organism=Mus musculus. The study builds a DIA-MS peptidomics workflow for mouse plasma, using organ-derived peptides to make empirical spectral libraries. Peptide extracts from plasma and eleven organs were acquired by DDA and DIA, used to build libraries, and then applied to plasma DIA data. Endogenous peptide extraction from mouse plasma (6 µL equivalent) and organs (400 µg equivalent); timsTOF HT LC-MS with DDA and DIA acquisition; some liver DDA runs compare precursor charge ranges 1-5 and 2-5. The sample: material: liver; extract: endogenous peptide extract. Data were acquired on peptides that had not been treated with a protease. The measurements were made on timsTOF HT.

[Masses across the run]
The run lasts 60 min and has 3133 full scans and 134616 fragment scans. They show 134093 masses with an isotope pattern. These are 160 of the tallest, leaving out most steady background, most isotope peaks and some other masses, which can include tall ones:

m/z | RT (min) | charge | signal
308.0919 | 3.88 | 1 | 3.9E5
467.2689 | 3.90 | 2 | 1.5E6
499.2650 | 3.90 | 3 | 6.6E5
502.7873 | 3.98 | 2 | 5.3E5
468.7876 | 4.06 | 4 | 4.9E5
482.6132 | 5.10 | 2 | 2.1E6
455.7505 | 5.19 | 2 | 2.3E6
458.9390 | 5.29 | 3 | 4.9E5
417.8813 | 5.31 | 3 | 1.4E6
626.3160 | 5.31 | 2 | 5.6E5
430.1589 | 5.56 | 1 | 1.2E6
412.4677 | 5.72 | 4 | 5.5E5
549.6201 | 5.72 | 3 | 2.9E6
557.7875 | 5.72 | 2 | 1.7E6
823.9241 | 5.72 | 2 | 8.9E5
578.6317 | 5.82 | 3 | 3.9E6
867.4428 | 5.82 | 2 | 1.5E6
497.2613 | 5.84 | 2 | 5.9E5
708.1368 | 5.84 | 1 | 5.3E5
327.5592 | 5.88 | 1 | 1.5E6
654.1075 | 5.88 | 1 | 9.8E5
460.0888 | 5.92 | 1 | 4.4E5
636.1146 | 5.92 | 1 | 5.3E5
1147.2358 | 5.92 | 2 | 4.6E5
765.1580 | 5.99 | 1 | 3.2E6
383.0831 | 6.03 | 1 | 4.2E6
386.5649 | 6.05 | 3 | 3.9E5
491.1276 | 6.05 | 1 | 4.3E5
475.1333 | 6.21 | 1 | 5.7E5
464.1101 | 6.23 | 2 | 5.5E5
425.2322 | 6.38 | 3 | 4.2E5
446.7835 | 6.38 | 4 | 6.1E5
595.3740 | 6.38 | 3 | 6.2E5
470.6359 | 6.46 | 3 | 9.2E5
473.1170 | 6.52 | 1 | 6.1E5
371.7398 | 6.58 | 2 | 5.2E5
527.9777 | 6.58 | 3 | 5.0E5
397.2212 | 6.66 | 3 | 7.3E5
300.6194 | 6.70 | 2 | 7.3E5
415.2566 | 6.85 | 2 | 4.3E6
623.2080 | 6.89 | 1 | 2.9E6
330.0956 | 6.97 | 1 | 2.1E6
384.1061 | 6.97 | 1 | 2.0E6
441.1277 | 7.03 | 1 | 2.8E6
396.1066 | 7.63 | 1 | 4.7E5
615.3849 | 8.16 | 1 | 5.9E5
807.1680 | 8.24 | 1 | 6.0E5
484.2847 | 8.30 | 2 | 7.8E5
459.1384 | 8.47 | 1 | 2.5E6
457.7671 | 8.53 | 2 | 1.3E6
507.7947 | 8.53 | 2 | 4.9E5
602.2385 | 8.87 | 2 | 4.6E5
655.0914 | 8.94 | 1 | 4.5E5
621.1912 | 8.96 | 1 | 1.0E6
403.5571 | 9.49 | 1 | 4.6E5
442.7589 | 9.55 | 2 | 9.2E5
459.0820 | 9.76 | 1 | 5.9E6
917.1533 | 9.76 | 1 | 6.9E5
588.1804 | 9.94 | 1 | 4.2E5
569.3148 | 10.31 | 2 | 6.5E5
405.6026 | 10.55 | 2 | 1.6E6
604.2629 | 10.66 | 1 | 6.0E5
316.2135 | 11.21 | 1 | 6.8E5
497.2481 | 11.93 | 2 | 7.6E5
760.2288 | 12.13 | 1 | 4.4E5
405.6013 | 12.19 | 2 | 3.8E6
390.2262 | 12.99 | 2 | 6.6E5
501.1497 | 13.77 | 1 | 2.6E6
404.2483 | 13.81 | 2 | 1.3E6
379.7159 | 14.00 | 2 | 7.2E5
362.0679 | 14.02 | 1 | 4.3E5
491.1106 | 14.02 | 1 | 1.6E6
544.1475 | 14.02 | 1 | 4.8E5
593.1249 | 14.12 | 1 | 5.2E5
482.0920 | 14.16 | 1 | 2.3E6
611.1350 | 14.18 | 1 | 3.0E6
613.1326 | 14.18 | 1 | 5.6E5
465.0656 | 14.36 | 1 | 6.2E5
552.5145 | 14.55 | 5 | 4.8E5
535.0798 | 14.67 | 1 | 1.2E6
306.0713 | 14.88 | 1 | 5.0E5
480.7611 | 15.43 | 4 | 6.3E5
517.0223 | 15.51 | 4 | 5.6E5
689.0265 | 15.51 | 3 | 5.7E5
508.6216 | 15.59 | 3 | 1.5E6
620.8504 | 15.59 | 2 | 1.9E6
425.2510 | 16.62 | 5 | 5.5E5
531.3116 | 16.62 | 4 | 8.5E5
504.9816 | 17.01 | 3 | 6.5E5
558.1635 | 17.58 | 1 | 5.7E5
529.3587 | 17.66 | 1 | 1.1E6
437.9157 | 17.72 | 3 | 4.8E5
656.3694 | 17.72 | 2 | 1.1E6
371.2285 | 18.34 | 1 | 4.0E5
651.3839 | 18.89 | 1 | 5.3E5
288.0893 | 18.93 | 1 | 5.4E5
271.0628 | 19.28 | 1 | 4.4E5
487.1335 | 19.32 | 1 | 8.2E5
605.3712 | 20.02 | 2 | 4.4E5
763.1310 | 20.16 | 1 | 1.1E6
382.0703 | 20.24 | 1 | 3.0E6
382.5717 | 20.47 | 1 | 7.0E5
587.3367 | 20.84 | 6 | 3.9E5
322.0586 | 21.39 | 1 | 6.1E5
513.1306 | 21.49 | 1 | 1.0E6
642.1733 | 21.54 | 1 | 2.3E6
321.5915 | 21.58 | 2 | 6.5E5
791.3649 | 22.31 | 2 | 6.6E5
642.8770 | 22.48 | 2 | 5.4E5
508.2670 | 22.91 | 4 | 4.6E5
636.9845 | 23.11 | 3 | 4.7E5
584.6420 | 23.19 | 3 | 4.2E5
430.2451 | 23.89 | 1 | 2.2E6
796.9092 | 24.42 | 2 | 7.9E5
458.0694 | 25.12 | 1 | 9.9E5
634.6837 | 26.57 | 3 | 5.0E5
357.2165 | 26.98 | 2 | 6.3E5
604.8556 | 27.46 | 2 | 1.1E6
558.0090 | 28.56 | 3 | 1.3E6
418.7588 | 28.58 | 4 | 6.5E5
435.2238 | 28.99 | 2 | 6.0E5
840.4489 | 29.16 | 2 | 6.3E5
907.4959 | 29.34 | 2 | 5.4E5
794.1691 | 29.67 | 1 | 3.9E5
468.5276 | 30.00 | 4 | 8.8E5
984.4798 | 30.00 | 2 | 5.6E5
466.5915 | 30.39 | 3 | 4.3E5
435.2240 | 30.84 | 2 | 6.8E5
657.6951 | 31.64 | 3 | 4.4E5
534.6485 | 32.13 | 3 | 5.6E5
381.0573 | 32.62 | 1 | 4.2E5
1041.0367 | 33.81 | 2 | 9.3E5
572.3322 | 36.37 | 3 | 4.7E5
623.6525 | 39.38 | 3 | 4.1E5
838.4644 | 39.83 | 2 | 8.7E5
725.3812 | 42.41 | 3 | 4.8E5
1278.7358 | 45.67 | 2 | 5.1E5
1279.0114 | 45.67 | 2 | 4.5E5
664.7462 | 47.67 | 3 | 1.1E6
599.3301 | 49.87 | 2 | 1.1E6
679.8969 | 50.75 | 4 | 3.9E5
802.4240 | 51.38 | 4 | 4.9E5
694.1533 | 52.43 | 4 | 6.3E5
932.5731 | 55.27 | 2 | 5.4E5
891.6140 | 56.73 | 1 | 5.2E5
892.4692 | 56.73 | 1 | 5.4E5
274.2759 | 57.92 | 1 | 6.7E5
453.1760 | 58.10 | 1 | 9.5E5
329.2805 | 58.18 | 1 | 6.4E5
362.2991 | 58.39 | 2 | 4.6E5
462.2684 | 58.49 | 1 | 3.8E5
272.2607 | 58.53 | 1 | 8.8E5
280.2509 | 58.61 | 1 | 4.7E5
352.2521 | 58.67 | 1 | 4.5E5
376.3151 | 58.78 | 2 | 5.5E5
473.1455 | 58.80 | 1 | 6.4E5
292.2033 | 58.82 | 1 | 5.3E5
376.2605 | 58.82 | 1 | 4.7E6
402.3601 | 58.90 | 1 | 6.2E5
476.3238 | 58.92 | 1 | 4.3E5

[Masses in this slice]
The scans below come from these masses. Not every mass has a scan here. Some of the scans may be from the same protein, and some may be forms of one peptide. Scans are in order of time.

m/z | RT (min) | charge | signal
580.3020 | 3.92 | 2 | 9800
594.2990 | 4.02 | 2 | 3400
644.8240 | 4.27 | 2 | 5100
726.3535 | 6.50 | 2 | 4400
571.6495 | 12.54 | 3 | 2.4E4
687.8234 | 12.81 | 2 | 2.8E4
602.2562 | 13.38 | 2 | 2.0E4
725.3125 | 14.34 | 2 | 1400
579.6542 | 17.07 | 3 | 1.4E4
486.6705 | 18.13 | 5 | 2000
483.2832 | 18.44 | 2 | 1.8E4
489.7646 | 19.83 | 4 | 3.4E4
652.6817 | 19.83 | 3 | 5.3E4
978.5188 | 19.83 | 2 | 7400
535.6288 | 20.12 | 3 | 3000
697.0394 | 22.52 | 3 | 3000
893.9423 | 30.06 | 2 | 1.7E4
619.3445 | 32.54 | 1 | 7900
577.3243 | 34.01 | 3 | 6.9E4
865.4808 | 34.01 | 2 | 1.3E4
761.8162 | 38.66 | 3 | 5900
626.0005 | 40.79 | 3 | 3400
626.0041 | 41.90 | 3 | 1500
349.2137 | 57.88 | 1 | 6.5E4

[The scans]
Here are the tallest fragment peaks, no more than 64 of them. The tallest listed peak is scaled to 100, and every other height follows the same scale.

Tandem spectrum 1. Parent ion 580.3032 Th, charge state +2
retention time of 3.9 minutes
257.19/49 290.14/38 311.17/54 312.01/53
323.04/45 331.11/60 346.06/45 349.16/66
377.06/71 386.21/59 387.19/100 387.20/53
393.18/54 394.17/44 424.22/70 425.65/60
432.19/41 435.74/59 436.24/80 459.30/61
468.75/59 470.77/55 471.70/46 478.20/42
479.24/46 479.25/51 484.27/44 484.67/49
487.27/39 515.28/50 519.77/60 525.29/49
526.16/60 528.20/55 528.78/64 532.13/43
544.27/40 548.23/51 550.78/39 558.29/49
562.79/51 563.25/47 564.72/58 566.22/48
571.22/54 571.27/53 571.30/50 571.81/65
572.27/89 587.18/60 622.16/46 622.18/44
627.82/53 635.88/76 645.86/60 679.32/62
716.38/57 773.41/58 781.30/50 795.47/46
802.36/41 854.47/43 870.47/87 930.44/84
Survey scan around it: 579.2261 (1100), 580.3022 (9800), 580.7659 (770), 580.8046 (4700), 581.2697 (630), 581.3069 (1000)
Candidate sequences:
1) TKKTEQGPPSS	99%
Ion assignments:
mz,ion
387.19,y4
572.27,y6
870.47,b8
930.44,y9
459.30,b4
435.74,b8^2+
773.41,b7
716.38,b6
571.30,parent-18^2+
484.27,b9^2+
802.36,y8
290.14,y3

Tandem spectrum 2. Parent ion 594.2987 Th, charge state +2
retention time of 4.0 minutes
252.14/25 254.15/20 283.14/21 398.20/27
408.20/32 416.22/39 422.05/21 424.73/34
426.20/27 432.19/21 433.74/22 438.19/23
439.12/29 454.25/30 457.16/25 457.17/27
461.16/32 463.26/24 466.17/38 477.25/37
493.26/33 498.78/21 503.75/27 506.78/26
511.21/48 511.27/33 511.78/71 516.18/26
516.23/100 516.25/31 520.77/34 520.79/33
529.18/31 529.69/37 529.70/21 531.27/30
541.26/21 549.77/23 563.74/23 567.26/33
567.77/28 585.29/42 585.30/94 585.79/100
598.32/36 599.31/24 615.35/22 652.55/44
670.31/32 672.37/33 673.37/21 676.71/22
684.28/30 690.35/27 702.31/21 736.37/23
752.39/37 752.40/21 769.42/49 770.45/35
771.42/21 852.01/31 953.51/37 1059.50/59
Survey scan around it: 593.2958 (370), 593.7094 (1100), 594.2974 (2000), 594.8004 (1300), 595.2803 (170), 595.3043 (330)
Candidate sequences:
1) KKTEQGPPSSE	99%
Ion assignments:
mz,ion
585.79,parent-17^2+
516.23,y5
1059.50,y10
769.42,b7
585.29,parent-18^2+
477.25,b9^2+
752.39,b7-17
953.51,b9
598.32,b5-17
424.73,b8-18^2+
520.77,b10^2+
672.37,b6
684.28,y7-17
615.35,b5
433.74,b8^2+

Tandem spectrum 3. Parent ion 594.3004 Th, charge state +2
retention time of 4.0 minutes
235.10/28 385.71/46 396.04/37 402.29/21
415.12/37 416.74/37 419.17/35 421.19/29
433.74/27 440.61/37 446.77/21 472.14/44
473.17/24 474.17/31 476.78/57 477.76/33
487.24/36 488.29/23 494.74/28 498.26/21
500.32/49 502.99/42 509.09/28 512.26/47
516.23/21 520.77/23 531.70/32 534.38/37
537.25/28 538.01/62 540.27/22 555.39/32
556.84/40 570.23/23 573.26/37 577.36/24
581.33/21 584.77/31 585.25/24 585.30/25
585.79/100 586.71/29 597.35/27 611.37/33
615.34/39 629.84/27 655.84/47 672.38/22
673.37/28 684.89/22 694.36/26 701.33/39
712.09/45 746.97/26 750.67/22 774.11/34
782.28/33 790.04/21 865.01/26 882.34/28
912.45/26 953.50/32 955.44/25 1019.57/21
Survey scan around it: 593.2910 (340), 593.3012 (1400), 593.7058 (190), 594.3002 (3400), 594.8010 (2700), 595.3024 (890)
Same precursor as scan 2 and at about the same time. The peaks in common include that scan's b5, b6, b8^2+, b9, b10^2+ and y5.
Candidate sequences:
1) KKTEQGPPSSE	99%
Ion assignments:
mz,ion
585.79,parent-17^2+
512.26,b10-17^2+
615.34,b5
573.26,y6
419.17,y4
953.50,b9
235.10,y2
433.74,b8^2+
585.30,parent-18^2+
520.77,b10^2+
672.38,b6
516.23,y5

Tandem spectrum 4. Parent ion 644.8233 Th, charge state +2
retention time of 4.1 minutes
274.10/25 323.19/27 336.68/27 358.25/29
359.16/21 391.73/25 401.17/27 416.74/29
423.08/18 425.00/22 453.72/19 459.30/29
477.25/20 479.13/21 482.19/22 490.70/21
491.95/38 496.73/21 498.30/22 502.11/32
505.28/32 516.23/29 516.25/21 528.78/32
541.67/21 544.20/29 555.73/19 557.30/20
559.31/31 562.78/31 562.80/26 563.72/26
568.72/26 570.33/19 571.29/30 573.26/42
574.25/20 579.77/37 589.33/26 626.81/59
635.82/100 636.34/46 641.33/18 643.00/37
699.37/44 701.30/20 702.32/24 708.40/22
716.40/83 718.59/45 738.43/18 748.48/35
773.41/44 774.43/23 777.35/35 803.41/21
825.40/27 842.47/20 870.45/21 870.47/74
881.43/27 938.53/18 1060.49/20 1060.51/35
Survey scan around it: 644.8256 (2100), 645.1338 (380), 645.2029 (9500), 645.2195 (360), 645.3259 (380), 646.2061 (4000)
Against scan 3, the neutral mass is about 101.05 Da heavier. Recurring here: scan 3's y5 and y6. Moved by the same mass, divided by the ion's charge: that scan's b5 to 716.40 (b6 here), b6 to 773.41 (b7 here), b10^2+ to 571.29 (b11^2+ here).
Candidate sequences:
1) TKKTEQGPPSSE	99%
Ion assignments:
mz,ion
635.82,parent-18^2+
716.40,b6
870.47,b8
699.37,b6-17
773.41,b7
573.26,y6
562.78,b11-17^2+
571.29,b11^2+
358.25,b3
459.30,b4
516.23,y5
401.17,y4-18
701.30,y7
842.47,a8
570.33,b5-18

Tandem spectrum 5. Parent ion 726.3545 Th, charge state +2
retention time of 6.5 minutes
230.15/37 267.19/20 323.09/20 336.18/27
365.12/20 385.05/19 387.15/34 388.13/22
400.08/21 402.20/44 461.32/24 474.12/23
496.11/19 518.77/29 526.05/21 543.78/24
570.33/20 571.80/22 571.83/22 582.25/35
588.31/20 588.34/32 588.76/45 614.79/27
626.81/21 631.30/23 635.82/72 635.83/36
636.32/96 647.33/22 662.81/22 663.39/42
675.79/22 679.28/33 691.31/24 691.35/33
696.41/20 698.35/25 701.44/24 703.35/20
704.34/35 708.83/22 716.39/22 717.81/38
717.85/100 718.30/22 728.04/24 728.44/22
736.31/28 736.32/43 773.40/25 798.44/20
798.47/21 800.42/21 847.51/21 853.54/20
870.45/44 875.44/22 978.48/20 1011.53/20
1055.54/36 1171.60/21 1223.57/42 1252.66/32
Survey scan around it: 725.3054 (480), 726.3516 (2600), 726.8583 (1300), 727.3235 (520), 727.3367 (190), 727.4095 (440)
Compared with scan 4, the neutral mass is about 163.06 Da heavier. Shared peaks include scan 4's b6, b7 and b8. Moved by the same mass: scan 4's y5 to 679.28 (y6 here), y6 to 736.32 (y7 here).
Candidate sequences:
1) TKKTEQGPPSSEY	90%
Ion assignments:
mz,ion
717.85,parent-17^2+
636.32,b12^2+ iso1
635.82,b12^2+
870.45,b8
736.32,y7
582.25,y5
679.28,y6
588.34,b5
518.77,b10-18^2+
773.40,b7
718.30,y7-18
716.39,b6
626.81,b12-18^2+
570.33,b5-18

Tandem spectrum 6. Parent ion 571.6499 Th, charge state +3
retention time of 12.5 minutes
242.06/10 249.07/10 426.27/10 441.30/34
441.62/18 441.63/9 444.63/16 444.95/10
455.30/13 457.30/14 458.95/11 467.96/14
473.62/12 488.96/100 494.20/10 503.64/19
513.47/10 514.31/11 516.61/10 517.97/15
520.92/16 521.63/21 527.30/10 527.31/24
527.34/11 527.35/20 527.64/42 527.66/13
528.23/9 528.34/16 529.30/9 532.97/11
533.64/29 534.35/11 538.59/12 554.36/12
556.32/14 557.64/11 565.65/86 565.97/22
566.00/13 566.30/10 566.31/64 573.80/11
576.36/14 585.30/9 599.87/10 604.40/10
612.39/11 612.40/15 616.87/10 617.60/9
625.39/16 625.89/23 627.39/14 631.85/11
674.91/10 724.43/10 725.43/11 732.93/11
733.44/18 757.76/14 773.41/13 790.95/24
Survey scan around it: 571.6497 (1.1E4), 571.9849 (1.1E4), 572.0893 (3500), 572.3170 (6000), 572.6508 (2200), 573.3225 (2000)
Candidate sequences:
1) QIRRGVTIKPTVDDD	60%
Ion assignments:
mz,ion
565.65,parent-18^3+
625.89,b11^2+
565.97,parent-17^3+
554.36,b4
732.93,b13^2+
249.07,y2
724.43,b13-17^2+

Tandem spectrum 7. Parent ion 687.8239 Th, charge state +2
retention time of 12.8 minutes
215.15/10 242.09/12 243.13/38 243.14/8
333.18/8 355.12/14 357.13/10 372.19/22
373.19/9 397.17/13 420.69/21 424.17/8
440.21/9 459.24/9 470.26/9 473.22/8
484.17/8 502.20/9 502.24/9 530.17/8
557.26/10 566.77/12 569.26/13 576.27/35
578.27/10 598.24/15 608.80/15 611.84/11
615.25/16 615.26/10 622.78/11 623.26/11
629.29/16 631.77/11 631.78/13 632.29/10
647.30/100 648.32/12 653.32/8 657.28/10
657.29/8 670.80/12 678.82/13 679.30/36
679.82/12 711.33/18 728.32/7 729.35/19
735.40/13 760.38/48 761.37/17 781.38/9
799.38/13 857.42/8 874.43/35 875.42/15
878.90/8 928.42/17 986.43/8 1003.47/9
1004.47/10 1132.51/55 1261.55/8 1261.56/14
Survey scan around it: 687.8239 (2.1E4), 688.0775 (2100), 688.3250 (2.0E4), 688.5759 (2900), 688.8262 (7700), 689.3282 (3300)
Candidate sequences:
1) LEEENLAENADK	99%
Ion assignments:
mz,ion
647.30,y6
1132.51,y10
760.38,y7
243.13,b2
679.30,parent-17^2+
576.27,y5
874.43,y8
711.33,b6-17
928.42,b8
629.29,y6-18
598.24,b5-17
678.82,parent-18^2+
799.38,b7
566.77,y10^2+
615.26,b5
1004.47,y9 iso1
781.38,b7-18
502.24,y9^2+
1003.47,y9
1261.55,y11
986.43,y9-17
333.18,y3

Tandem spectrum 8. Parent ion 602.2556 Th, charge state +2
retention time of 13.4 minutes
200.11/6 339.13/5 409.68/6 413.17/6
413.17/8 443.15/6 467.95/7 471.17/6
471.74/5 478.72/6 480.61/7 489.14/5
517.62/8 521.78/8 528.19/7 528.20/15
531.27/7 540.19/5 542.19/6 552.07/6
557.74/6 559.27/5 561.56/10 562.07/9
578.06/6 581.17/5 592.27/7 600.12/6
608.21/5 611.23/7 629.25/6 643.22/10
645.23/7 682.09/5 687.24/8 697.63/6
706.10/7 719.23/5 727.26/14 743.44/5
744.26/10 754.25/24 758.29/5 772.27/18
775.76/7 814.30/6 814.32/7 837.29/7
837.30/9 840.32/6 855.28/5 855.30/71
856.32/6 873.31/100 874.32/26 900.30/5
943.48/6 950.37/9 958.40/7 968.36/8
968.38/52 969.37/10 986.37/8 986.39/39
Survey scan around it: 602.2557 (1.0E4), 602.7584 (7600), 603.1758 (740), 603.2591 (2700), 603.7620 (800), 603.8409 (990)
Candidate sequences:
1) GPEEDDETIQA	99%
Ion assignments:
mz,ion
873.31,b8
855.30,b8-18
968.38,b9-18
986.39,b9
754.25,b7-18
772.27,b7
643.22,b6
958.40,a9
528.19,b5
413.17,b4
471.17,internal-PEED

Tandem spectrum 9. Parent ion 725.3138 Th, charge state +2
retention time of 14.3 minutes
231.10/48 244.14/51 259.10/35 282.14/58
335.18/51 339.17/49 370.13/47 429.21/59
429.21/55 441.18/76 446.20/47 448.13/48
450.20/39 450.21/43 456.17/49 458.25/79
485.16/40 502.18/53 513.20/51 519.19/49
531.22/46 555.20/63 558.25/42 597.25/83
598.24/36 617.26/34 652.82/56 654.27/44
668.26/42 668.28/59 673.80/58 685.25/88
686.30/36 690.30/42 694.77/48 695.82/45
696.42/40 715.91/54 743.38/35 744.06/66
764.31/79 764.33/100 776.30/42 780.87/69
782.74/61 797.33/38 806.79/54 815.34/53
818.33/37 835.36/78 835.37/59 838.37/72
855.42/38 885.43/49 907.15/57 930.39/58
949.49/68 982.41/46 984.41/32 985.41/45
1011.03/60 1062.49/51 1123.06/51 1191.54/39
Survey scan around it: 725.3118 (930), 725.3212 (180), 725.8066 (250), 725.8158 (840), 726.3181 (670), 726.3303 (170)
Candidate sequences:
1) EEENLAENADKMG	99%
Ion assignments:
mz,ion
764.33,y7
597.25,b5-18
835.36,y8
429.21,internal-NADK
668.28,b6-18
815.34,b7
502.18,b4
1062.49,y10
335.18,y3
231.10,a2
370.13,b3-18
982.41,b9-18
485.16,b4-17
1191.54,y11
450.20,y4
797.33,b7-18
818.33,y8-17
598.24,b5-17
686.30,b6
617.26,y6-18

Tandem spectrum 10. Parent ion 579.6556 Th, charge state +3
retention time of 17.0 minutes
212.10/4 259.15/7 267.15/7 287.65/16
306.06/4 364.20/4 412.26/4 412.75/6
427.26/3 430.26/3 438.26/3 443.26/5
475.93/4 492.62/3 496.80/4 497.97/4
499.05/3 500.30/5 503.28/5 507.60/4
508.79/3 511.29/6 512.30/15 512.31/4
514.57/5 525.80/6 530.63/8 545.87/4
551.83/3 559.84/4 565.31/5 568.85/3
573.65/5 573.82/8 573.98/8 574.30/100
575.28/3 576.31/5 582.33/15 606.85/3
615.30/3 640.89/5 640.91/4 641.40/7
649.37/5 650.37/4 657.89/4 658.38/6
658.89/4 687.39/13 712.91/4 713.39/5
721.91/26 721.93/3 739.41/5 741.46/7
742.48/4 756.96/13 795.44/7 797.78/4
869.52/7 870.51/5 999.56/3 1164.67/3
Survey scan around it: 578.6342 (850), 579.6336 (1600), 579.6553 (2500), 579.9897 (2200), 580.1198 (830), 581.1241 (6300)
Candidate sequences:
1) FFQGKKNSLLPNSRT	90%
Ion assignments:
mz,ion
574.30,y5
721.91,y13^2+
287.65,y5^2+
582.33,b10^2+
687.39,y6
573.98,parent-17^3+
530.63,y14^3+
573.82,b10-17^2+
795.44,y14^2+
267.15,a2
525.80,b9^2+
573.65,parent-18^3+
649.37,y12-17^2+
565.31,y10^2+
713.39,y13-17^2+
212.10,internal-PN
712.91,y13-18^2+

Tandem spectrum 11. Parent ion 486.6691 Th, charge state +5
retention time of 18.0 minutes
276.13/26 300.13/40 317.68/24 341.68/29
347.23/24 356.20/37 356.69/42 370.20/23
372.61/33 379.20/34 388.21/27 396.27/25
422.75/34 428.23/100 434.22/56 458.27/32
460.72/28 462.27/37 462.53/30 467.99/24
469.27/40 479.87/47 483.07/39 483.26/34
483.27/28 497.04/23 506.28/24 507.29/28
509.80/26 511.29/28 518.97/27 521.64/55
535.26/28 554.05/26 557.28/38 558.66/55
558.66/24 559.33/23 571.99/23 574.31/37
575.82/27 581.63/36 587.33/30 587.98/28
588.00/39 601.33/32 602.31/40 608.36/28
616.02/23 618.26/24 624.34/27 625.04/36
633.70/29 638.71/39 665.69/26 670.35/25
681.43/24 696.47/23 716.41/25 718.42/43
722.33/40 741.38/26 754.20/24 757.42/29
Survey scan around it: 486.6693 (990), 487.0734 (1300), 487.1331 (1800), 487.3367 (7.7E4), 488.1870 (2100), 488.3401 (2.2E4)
Candidate sequences:
1) SIRMNHQALVRKLPDLEKSGH	90%
Ion assignments:
mz,ion
428.23,y4
434.22,b7^2+
521.64,y14^3+
300.13,y3
602.31,b5
722.33,b6-17
483.07,parent-18^5+
557.28,y5
483.26,parent-17^5+
587.33,b15^3+
483.27,parent-18^5+ iso1
575.82,b10^2+
670.35,y6

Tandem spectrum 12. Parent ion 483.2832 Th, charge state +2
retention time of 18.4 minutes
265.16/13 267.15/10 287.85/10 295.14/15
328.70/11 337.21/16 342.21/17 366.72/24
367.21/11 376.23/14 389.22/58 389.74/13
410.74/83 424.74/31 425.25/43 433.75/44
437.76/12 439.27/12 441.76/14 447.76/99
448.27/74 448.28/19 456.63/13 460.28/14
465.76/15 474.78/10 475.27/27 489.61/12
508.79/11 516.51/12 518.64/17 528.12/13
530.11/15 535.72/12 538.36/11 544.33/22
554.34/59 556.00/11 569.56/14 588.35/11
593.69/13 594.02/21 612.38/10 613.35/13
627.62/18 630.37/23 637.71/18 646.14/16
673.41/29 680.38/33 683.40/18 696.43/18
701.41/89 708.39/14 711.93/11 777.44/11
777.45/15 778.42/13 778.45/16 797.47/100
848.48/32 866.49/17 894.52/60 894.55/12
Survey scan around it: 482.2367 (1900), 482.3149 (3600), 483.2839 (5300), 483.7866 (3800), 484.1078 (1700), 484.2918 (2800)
Candidate sequences:
1) APTRKFFV	99%
Ion assignments:
mz,ion
797.47,y6
447.76,y7^2+
701.41,b6
894.52,y7
554.34,b5
848.48,b7
424.74,b7^2+
673.41,a6
630.37,internal-PTRKF
683.40,b6-18
342.21,b6-18^2+
777.44,internal-PTRKFF

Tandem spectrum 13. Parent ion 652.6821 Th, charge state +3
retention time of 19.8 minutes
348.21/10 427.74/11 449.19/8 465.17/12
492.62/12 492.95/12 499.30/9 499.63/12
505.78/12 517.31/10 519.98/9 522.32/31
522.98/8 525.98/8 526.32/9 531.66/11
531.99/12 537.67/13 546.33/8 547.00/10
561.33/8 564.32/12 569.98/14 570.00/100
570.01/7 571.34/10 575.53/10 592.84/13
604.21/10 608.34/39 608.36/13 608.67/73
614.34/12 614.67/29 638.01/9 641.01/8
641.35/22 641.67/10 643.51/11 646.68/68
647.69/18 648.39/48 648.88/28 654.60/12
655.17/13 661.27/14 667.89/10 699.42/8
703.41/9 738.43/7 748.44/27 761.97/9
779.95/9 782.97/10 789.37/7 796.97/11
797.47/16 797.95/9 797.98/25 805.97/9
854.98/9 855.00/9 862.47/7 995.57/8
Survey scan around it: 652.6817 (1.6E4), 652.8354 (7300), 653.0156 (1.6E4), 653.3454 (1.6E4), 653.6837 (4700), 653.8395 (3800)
Candidate sequences:
1) WGQIRRGVTIKPTVDDD	90%
Ion assignments:
mz,ion
646.68,parent-18^3+
648.39,b11^2+
797.98,b14^2+ iso2
641.35,b5
797.47,b14^2+ iso1
661.27,y6
796.97,b14^2+
427.74,b7^2+
738.43,b13-18^2+
789.37,y7

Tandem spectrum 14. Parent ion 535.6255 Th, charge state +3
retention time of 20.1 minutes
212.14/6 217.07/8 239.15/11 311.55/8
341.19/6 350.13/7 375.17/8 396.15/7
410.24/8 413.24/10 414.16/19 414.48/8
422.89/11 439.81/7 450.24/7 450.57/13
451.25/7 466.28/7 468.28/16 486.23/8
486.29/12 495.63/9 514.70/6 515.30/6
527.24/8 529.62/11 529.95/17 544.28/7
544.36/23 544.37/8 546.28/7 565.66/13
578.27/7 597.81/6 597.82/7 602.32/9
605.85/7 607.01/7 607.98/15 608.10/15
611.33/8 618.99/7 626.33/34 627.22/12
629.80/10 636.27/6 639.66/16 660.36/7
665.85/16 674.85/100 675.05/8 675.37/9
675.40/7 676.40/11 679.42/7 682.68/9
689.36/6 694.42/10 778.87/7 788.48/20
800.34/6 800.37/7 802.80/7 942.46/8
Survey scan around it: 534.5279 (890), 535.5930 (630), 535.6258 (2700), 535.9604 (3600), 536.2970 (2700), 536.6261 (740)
Candidate sequences:
1) QKPGGSDFLMKRLQ	99%
Ion assignments:
mz,ion
674.85,y12^2+
626.33,y11^2+
544.36,y4
788.48,y6
414.16,internal-PGGSD
529.95,parent-17^3+
468.28,y7^2+
665.85,y12-18^2+
239.15,b2-18
529.62,parent-18^3+
597.82,y10^2+
450.24,b5-18
800.37,b8-17
675.40,y5

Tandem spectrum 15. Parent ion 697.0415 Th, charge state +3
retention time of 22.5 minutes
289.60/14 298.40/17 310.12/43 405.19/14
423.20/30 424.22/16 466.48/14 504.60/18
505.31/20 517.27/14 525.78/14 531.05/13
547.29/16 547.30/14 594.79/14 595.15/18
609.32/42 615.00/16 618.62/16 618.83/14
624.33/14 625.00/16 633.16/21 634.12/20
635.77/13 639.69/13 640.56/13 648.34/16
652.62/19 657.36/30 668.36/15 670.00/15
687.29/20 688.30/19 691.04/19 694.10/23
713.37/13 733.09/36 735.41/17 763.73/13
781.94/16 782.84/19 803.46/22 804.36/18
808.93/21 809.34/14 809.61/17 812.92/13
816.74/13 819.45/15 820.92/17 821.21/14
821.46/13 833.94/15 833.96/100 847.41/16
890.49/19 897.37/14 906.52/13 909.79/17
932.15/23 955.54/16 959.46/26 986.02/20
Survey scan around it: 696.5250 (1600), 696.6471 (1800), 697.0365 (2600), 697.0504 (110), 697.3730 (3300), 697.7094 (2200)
Candidate sequences:
1) GDHIPTPQDLPQRKSSLVT	60%
Ion assignments:
mz,ion
833.96,y15^2+
310.12,b3
423.20,b4
890.49,y16^2+
691.04,parent-18^3+
405.19,b4-18
639.69,y17^3+

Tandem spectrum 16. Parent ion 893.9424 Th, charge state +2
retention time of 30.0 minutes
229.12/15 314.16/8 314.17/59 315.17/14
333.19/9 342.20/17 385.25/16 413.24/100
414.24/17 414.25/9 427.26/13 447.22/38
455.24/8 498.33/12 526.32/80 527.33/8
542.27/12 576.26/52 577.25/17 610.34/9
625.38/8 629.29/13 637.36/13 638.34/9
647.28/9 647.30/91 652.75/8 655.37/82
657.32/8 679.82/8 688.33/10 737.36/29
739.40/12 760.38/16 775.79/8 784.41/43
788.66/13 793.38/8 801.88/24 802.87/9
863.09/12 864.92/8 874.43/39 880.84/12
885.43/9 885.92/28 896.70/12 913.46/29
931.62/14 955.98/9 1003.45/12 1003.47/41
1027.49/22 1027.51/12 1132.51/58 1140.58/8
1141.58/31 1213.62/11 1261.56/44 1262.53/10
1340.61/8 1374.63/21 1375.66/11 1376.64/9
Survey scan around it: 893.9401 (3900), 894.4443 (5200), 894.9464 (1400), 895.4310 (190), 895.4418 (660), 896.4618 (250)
Relative to scan 7, this peptide measures about 412.24 Da heavier. Shared peaks include that scan's y5, y6, y7, y8, y9, y10 and y11. Moved by the same mass: scan 7's b2 to 655.37 (b6 here), b5 to 1027.49 (b9 here).
Candidate sequences:
1) ALEVLEEENLAENADK	99%
Ion assignments:
mz,ion
413.24,b4
647.30,y6
655.37,b6
526.32,b5
314.17,b3
1132.51,y10
576.26,y5
1261.56,y11
784.41,b7
1003.47,y9
874.43,y8
447.22,y4
737.36,y13^2+
913.46,b8
801.88,y14^2+
1027.49,b9
1374.63,y12
385.25,a4
760.38,y7
315.17,y3-18
629.29,y6-18
637.36,b6-18
498.33,a5
885.43,parent-17^2+
1140.58,b10

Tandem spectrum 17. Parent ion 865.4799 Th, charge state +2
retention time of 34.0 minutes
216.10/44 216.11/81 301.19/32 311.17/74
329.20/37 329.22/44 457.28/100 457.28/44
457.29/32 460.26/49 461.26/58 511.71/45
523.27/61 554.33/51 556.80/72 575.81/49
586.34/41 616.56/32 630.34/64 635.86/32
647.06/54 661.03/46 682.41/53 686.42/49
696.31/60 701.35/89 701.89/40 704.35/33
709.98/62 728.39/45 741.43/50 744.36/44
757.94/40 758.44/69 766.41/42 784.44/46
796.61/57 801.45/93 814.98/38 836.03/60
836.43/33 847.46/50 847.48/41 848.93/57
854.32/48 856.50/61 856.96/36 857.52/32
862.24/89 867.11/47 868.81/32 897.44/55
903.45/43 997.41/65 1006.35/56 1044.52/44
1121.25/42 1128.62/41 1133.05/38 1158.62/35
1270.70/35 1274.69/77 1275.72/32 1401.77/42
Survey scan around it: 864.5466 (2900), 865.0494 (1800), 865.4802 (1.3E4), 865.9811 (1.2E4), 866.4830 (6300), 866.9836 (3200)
Candidate sequences:
1) GASLKPEFVDIINAKQ	99%
Ion assignments:
mz,ion
457.28,b5
801.45,y7
701.35,internal-PEFVDI
311.17,b4-18
758.44,y13^2+ iso1
554.33,b6
460.26,y4
686.42,y6
728.39,b14^2+
216.10,b3
1044.52,b10
1401.77,y12
757.94,y13^2+
856.96,parent-17^2+
1270.70,b12
1158.62,y10-18
635.86,b12^2+

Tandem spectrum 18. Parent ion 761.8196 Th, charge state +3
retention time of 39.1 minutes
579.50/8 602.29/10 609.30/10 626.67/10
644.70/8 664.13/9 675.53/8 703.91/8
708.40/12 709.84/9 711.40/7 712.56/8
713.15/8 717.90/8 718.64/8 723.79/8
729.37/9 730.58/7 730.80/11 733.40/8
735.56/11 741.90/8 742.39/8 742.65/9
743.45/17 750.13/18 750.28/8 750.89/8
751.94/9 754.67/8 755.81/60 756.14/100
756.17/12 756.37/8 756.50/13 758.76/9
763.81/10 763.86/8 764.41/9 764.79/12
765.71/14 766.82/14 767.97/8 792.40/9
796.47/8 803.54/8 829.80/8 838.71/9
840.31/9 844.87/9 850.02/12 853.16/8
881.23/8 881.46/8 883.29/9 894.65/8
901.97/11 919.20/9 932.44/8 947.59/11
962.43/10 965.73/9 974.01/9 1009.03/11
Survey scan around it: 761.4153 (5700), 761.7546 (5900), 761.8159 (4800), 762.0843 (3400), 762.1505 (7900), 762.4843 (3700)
Candidate sequences: not identified

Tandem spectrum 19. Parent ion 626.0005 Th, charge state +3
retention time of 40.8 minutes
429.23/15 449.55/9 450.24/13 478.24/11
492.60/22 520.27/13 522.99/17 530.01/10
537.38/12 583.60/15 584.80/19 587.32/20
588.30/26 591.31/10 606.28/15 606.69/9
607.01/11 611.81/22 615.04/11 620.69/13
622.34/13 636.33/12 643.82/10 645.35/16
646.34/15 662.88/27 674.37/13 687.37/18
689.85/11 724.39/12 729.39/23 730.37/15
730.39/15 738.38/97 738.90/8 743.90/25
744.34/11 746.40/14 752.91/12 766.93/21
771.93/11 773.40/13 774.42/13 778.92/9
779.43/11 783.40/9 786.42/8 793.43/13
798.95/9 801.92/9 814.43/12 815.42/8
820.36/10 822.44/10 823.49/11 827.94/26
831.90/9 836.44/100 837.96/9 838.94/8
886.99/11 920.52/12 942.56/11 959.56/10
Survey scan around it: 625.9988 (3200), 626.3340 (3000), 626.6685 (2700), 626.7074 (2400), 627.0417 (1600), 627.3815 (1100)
Candidate sequences:
1) SGTDKVIKLWDMTPVVS	90%
Ion assignments:
mz,ion
836.44,b15^2+
738.38,b13^2+
588.30,b6
827.94,b15-17^2+
622.34,b11^2+
636.33,y11-17^2+
942.56,b9

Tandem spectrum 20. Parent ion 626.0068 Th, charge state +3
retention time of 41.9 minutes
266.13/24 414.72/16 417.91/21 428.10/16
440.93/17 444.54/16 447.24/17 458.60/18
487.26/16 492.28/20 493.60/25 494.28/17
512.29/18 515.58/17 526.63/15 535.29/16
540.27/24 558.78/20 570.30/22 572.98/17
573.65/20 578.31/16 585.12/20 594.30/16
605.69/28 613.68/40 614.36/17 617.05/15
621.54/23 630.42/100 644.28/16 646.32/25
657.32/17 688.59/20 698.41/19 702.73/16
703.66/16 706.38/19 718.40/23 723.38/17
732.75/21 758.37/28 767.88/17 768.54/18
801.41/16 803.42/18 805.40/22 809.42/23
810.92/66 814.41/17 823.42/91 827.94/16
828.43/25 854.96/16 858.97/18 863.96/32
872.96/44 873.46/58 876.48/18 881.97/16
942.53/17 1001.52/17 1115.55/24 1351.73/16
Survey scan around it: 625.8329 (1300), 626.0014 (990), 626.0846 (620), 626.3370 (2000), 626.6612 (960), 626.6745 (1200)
Candidate sequences:
1) LWDRGLSTADMTKGLVL	90%
Ion assignments:
mz,ion
630.42,y6
823.42,b15^2+
873.46,y16-17^2+
872.96,b16^2+
863.96,b16-18^2+
758.37,b14-17^2+
828.43,b7
1115.55,b10
876.48,y8
814.41,b15-18^2+
414.72,b7^2+
881.97,y16^2+

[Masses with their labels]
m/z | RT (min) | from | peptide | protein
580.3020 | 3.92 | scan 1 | TKKTEQGPPSS | Oat
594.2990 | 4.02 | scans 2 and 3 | KKTEQGPPSSE | Oat
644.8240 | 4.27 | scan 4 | TKKTEQGPPSSE | Oat
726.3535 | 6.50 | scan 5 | TKKTEQGPPSSEY | Oat
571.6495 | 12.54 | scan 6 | QIRRGVTIKPTVDDD (uncertain) | Eif2s3x, if the peptide is right
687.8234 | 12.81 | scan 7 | LEEENLAENADK | Oat
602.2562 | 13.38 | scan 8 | GPEEDDETIQA | Ecsit
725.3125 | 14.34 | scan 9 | EEENLAENADKMG | Oat
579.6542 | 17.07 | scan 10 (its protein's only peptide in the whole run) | FFQGKKNSLLPNSRT | Isoc2b (rests on one peptide)
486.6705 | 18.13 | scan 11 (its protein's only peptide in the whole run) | SIRMNHQALVRKLPDLEKSGH | Bpnt2 (rests on one peptide)
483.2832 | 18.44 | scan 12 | APTRKFFV | Tpi1
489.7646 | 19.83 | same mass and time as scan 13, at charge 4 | WGQIRRGVTIKPTVDDD | Eif2s3x
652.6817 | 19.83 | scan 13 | WGQIRRGVTIKPTVDDD | Eif2s3x
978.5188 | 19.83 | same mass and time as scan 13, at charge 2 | WGQIRRGVTIKPTVDDD | Eif2s3x
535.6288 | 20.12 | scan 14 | QKPGGSDFLMKRLQ | Ensa
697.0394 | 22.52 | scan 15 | GDHIPTPQDLPQRKSSLVT (uncertain) | Ensa, if the peptide is right
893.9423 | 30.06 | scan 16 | ALEVLEEENLAENADK | Oat
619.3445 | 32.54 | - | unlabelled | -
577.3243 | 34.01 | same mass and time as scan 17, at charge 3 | GASLKPEFVDIINAKQ | Tpi1
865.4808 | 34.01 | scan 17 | GASLKPEFVDIINAKQ | Tpi1
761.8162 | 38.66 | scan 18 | unlabelled | -
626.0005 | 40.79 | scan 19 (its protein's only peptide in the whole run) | SGTDKVIKLWDMTPVVS | Wdfy2 (rests on one peptide)
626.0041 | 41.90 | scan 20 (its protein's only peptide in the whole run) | LWDRGLSTADMTKGLVL | Lap3 (rests on one peptide)
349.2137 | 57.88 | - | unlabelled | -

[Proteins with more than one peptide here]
- Scans 1, 2, 3, 4, 5, 7, 9 and 16: 7 peptides of Ornithine aminotransferase, mitochondrial (Oat, P29758). These scans cover residues 30-42 and 336-353 of its 439 residues.
- Scans 12 and 17: 2 peptides of Triosephosphate isomerase (Tpi1, P17751). These scans cover residues 2-9 and 234-249 of its 249 residues.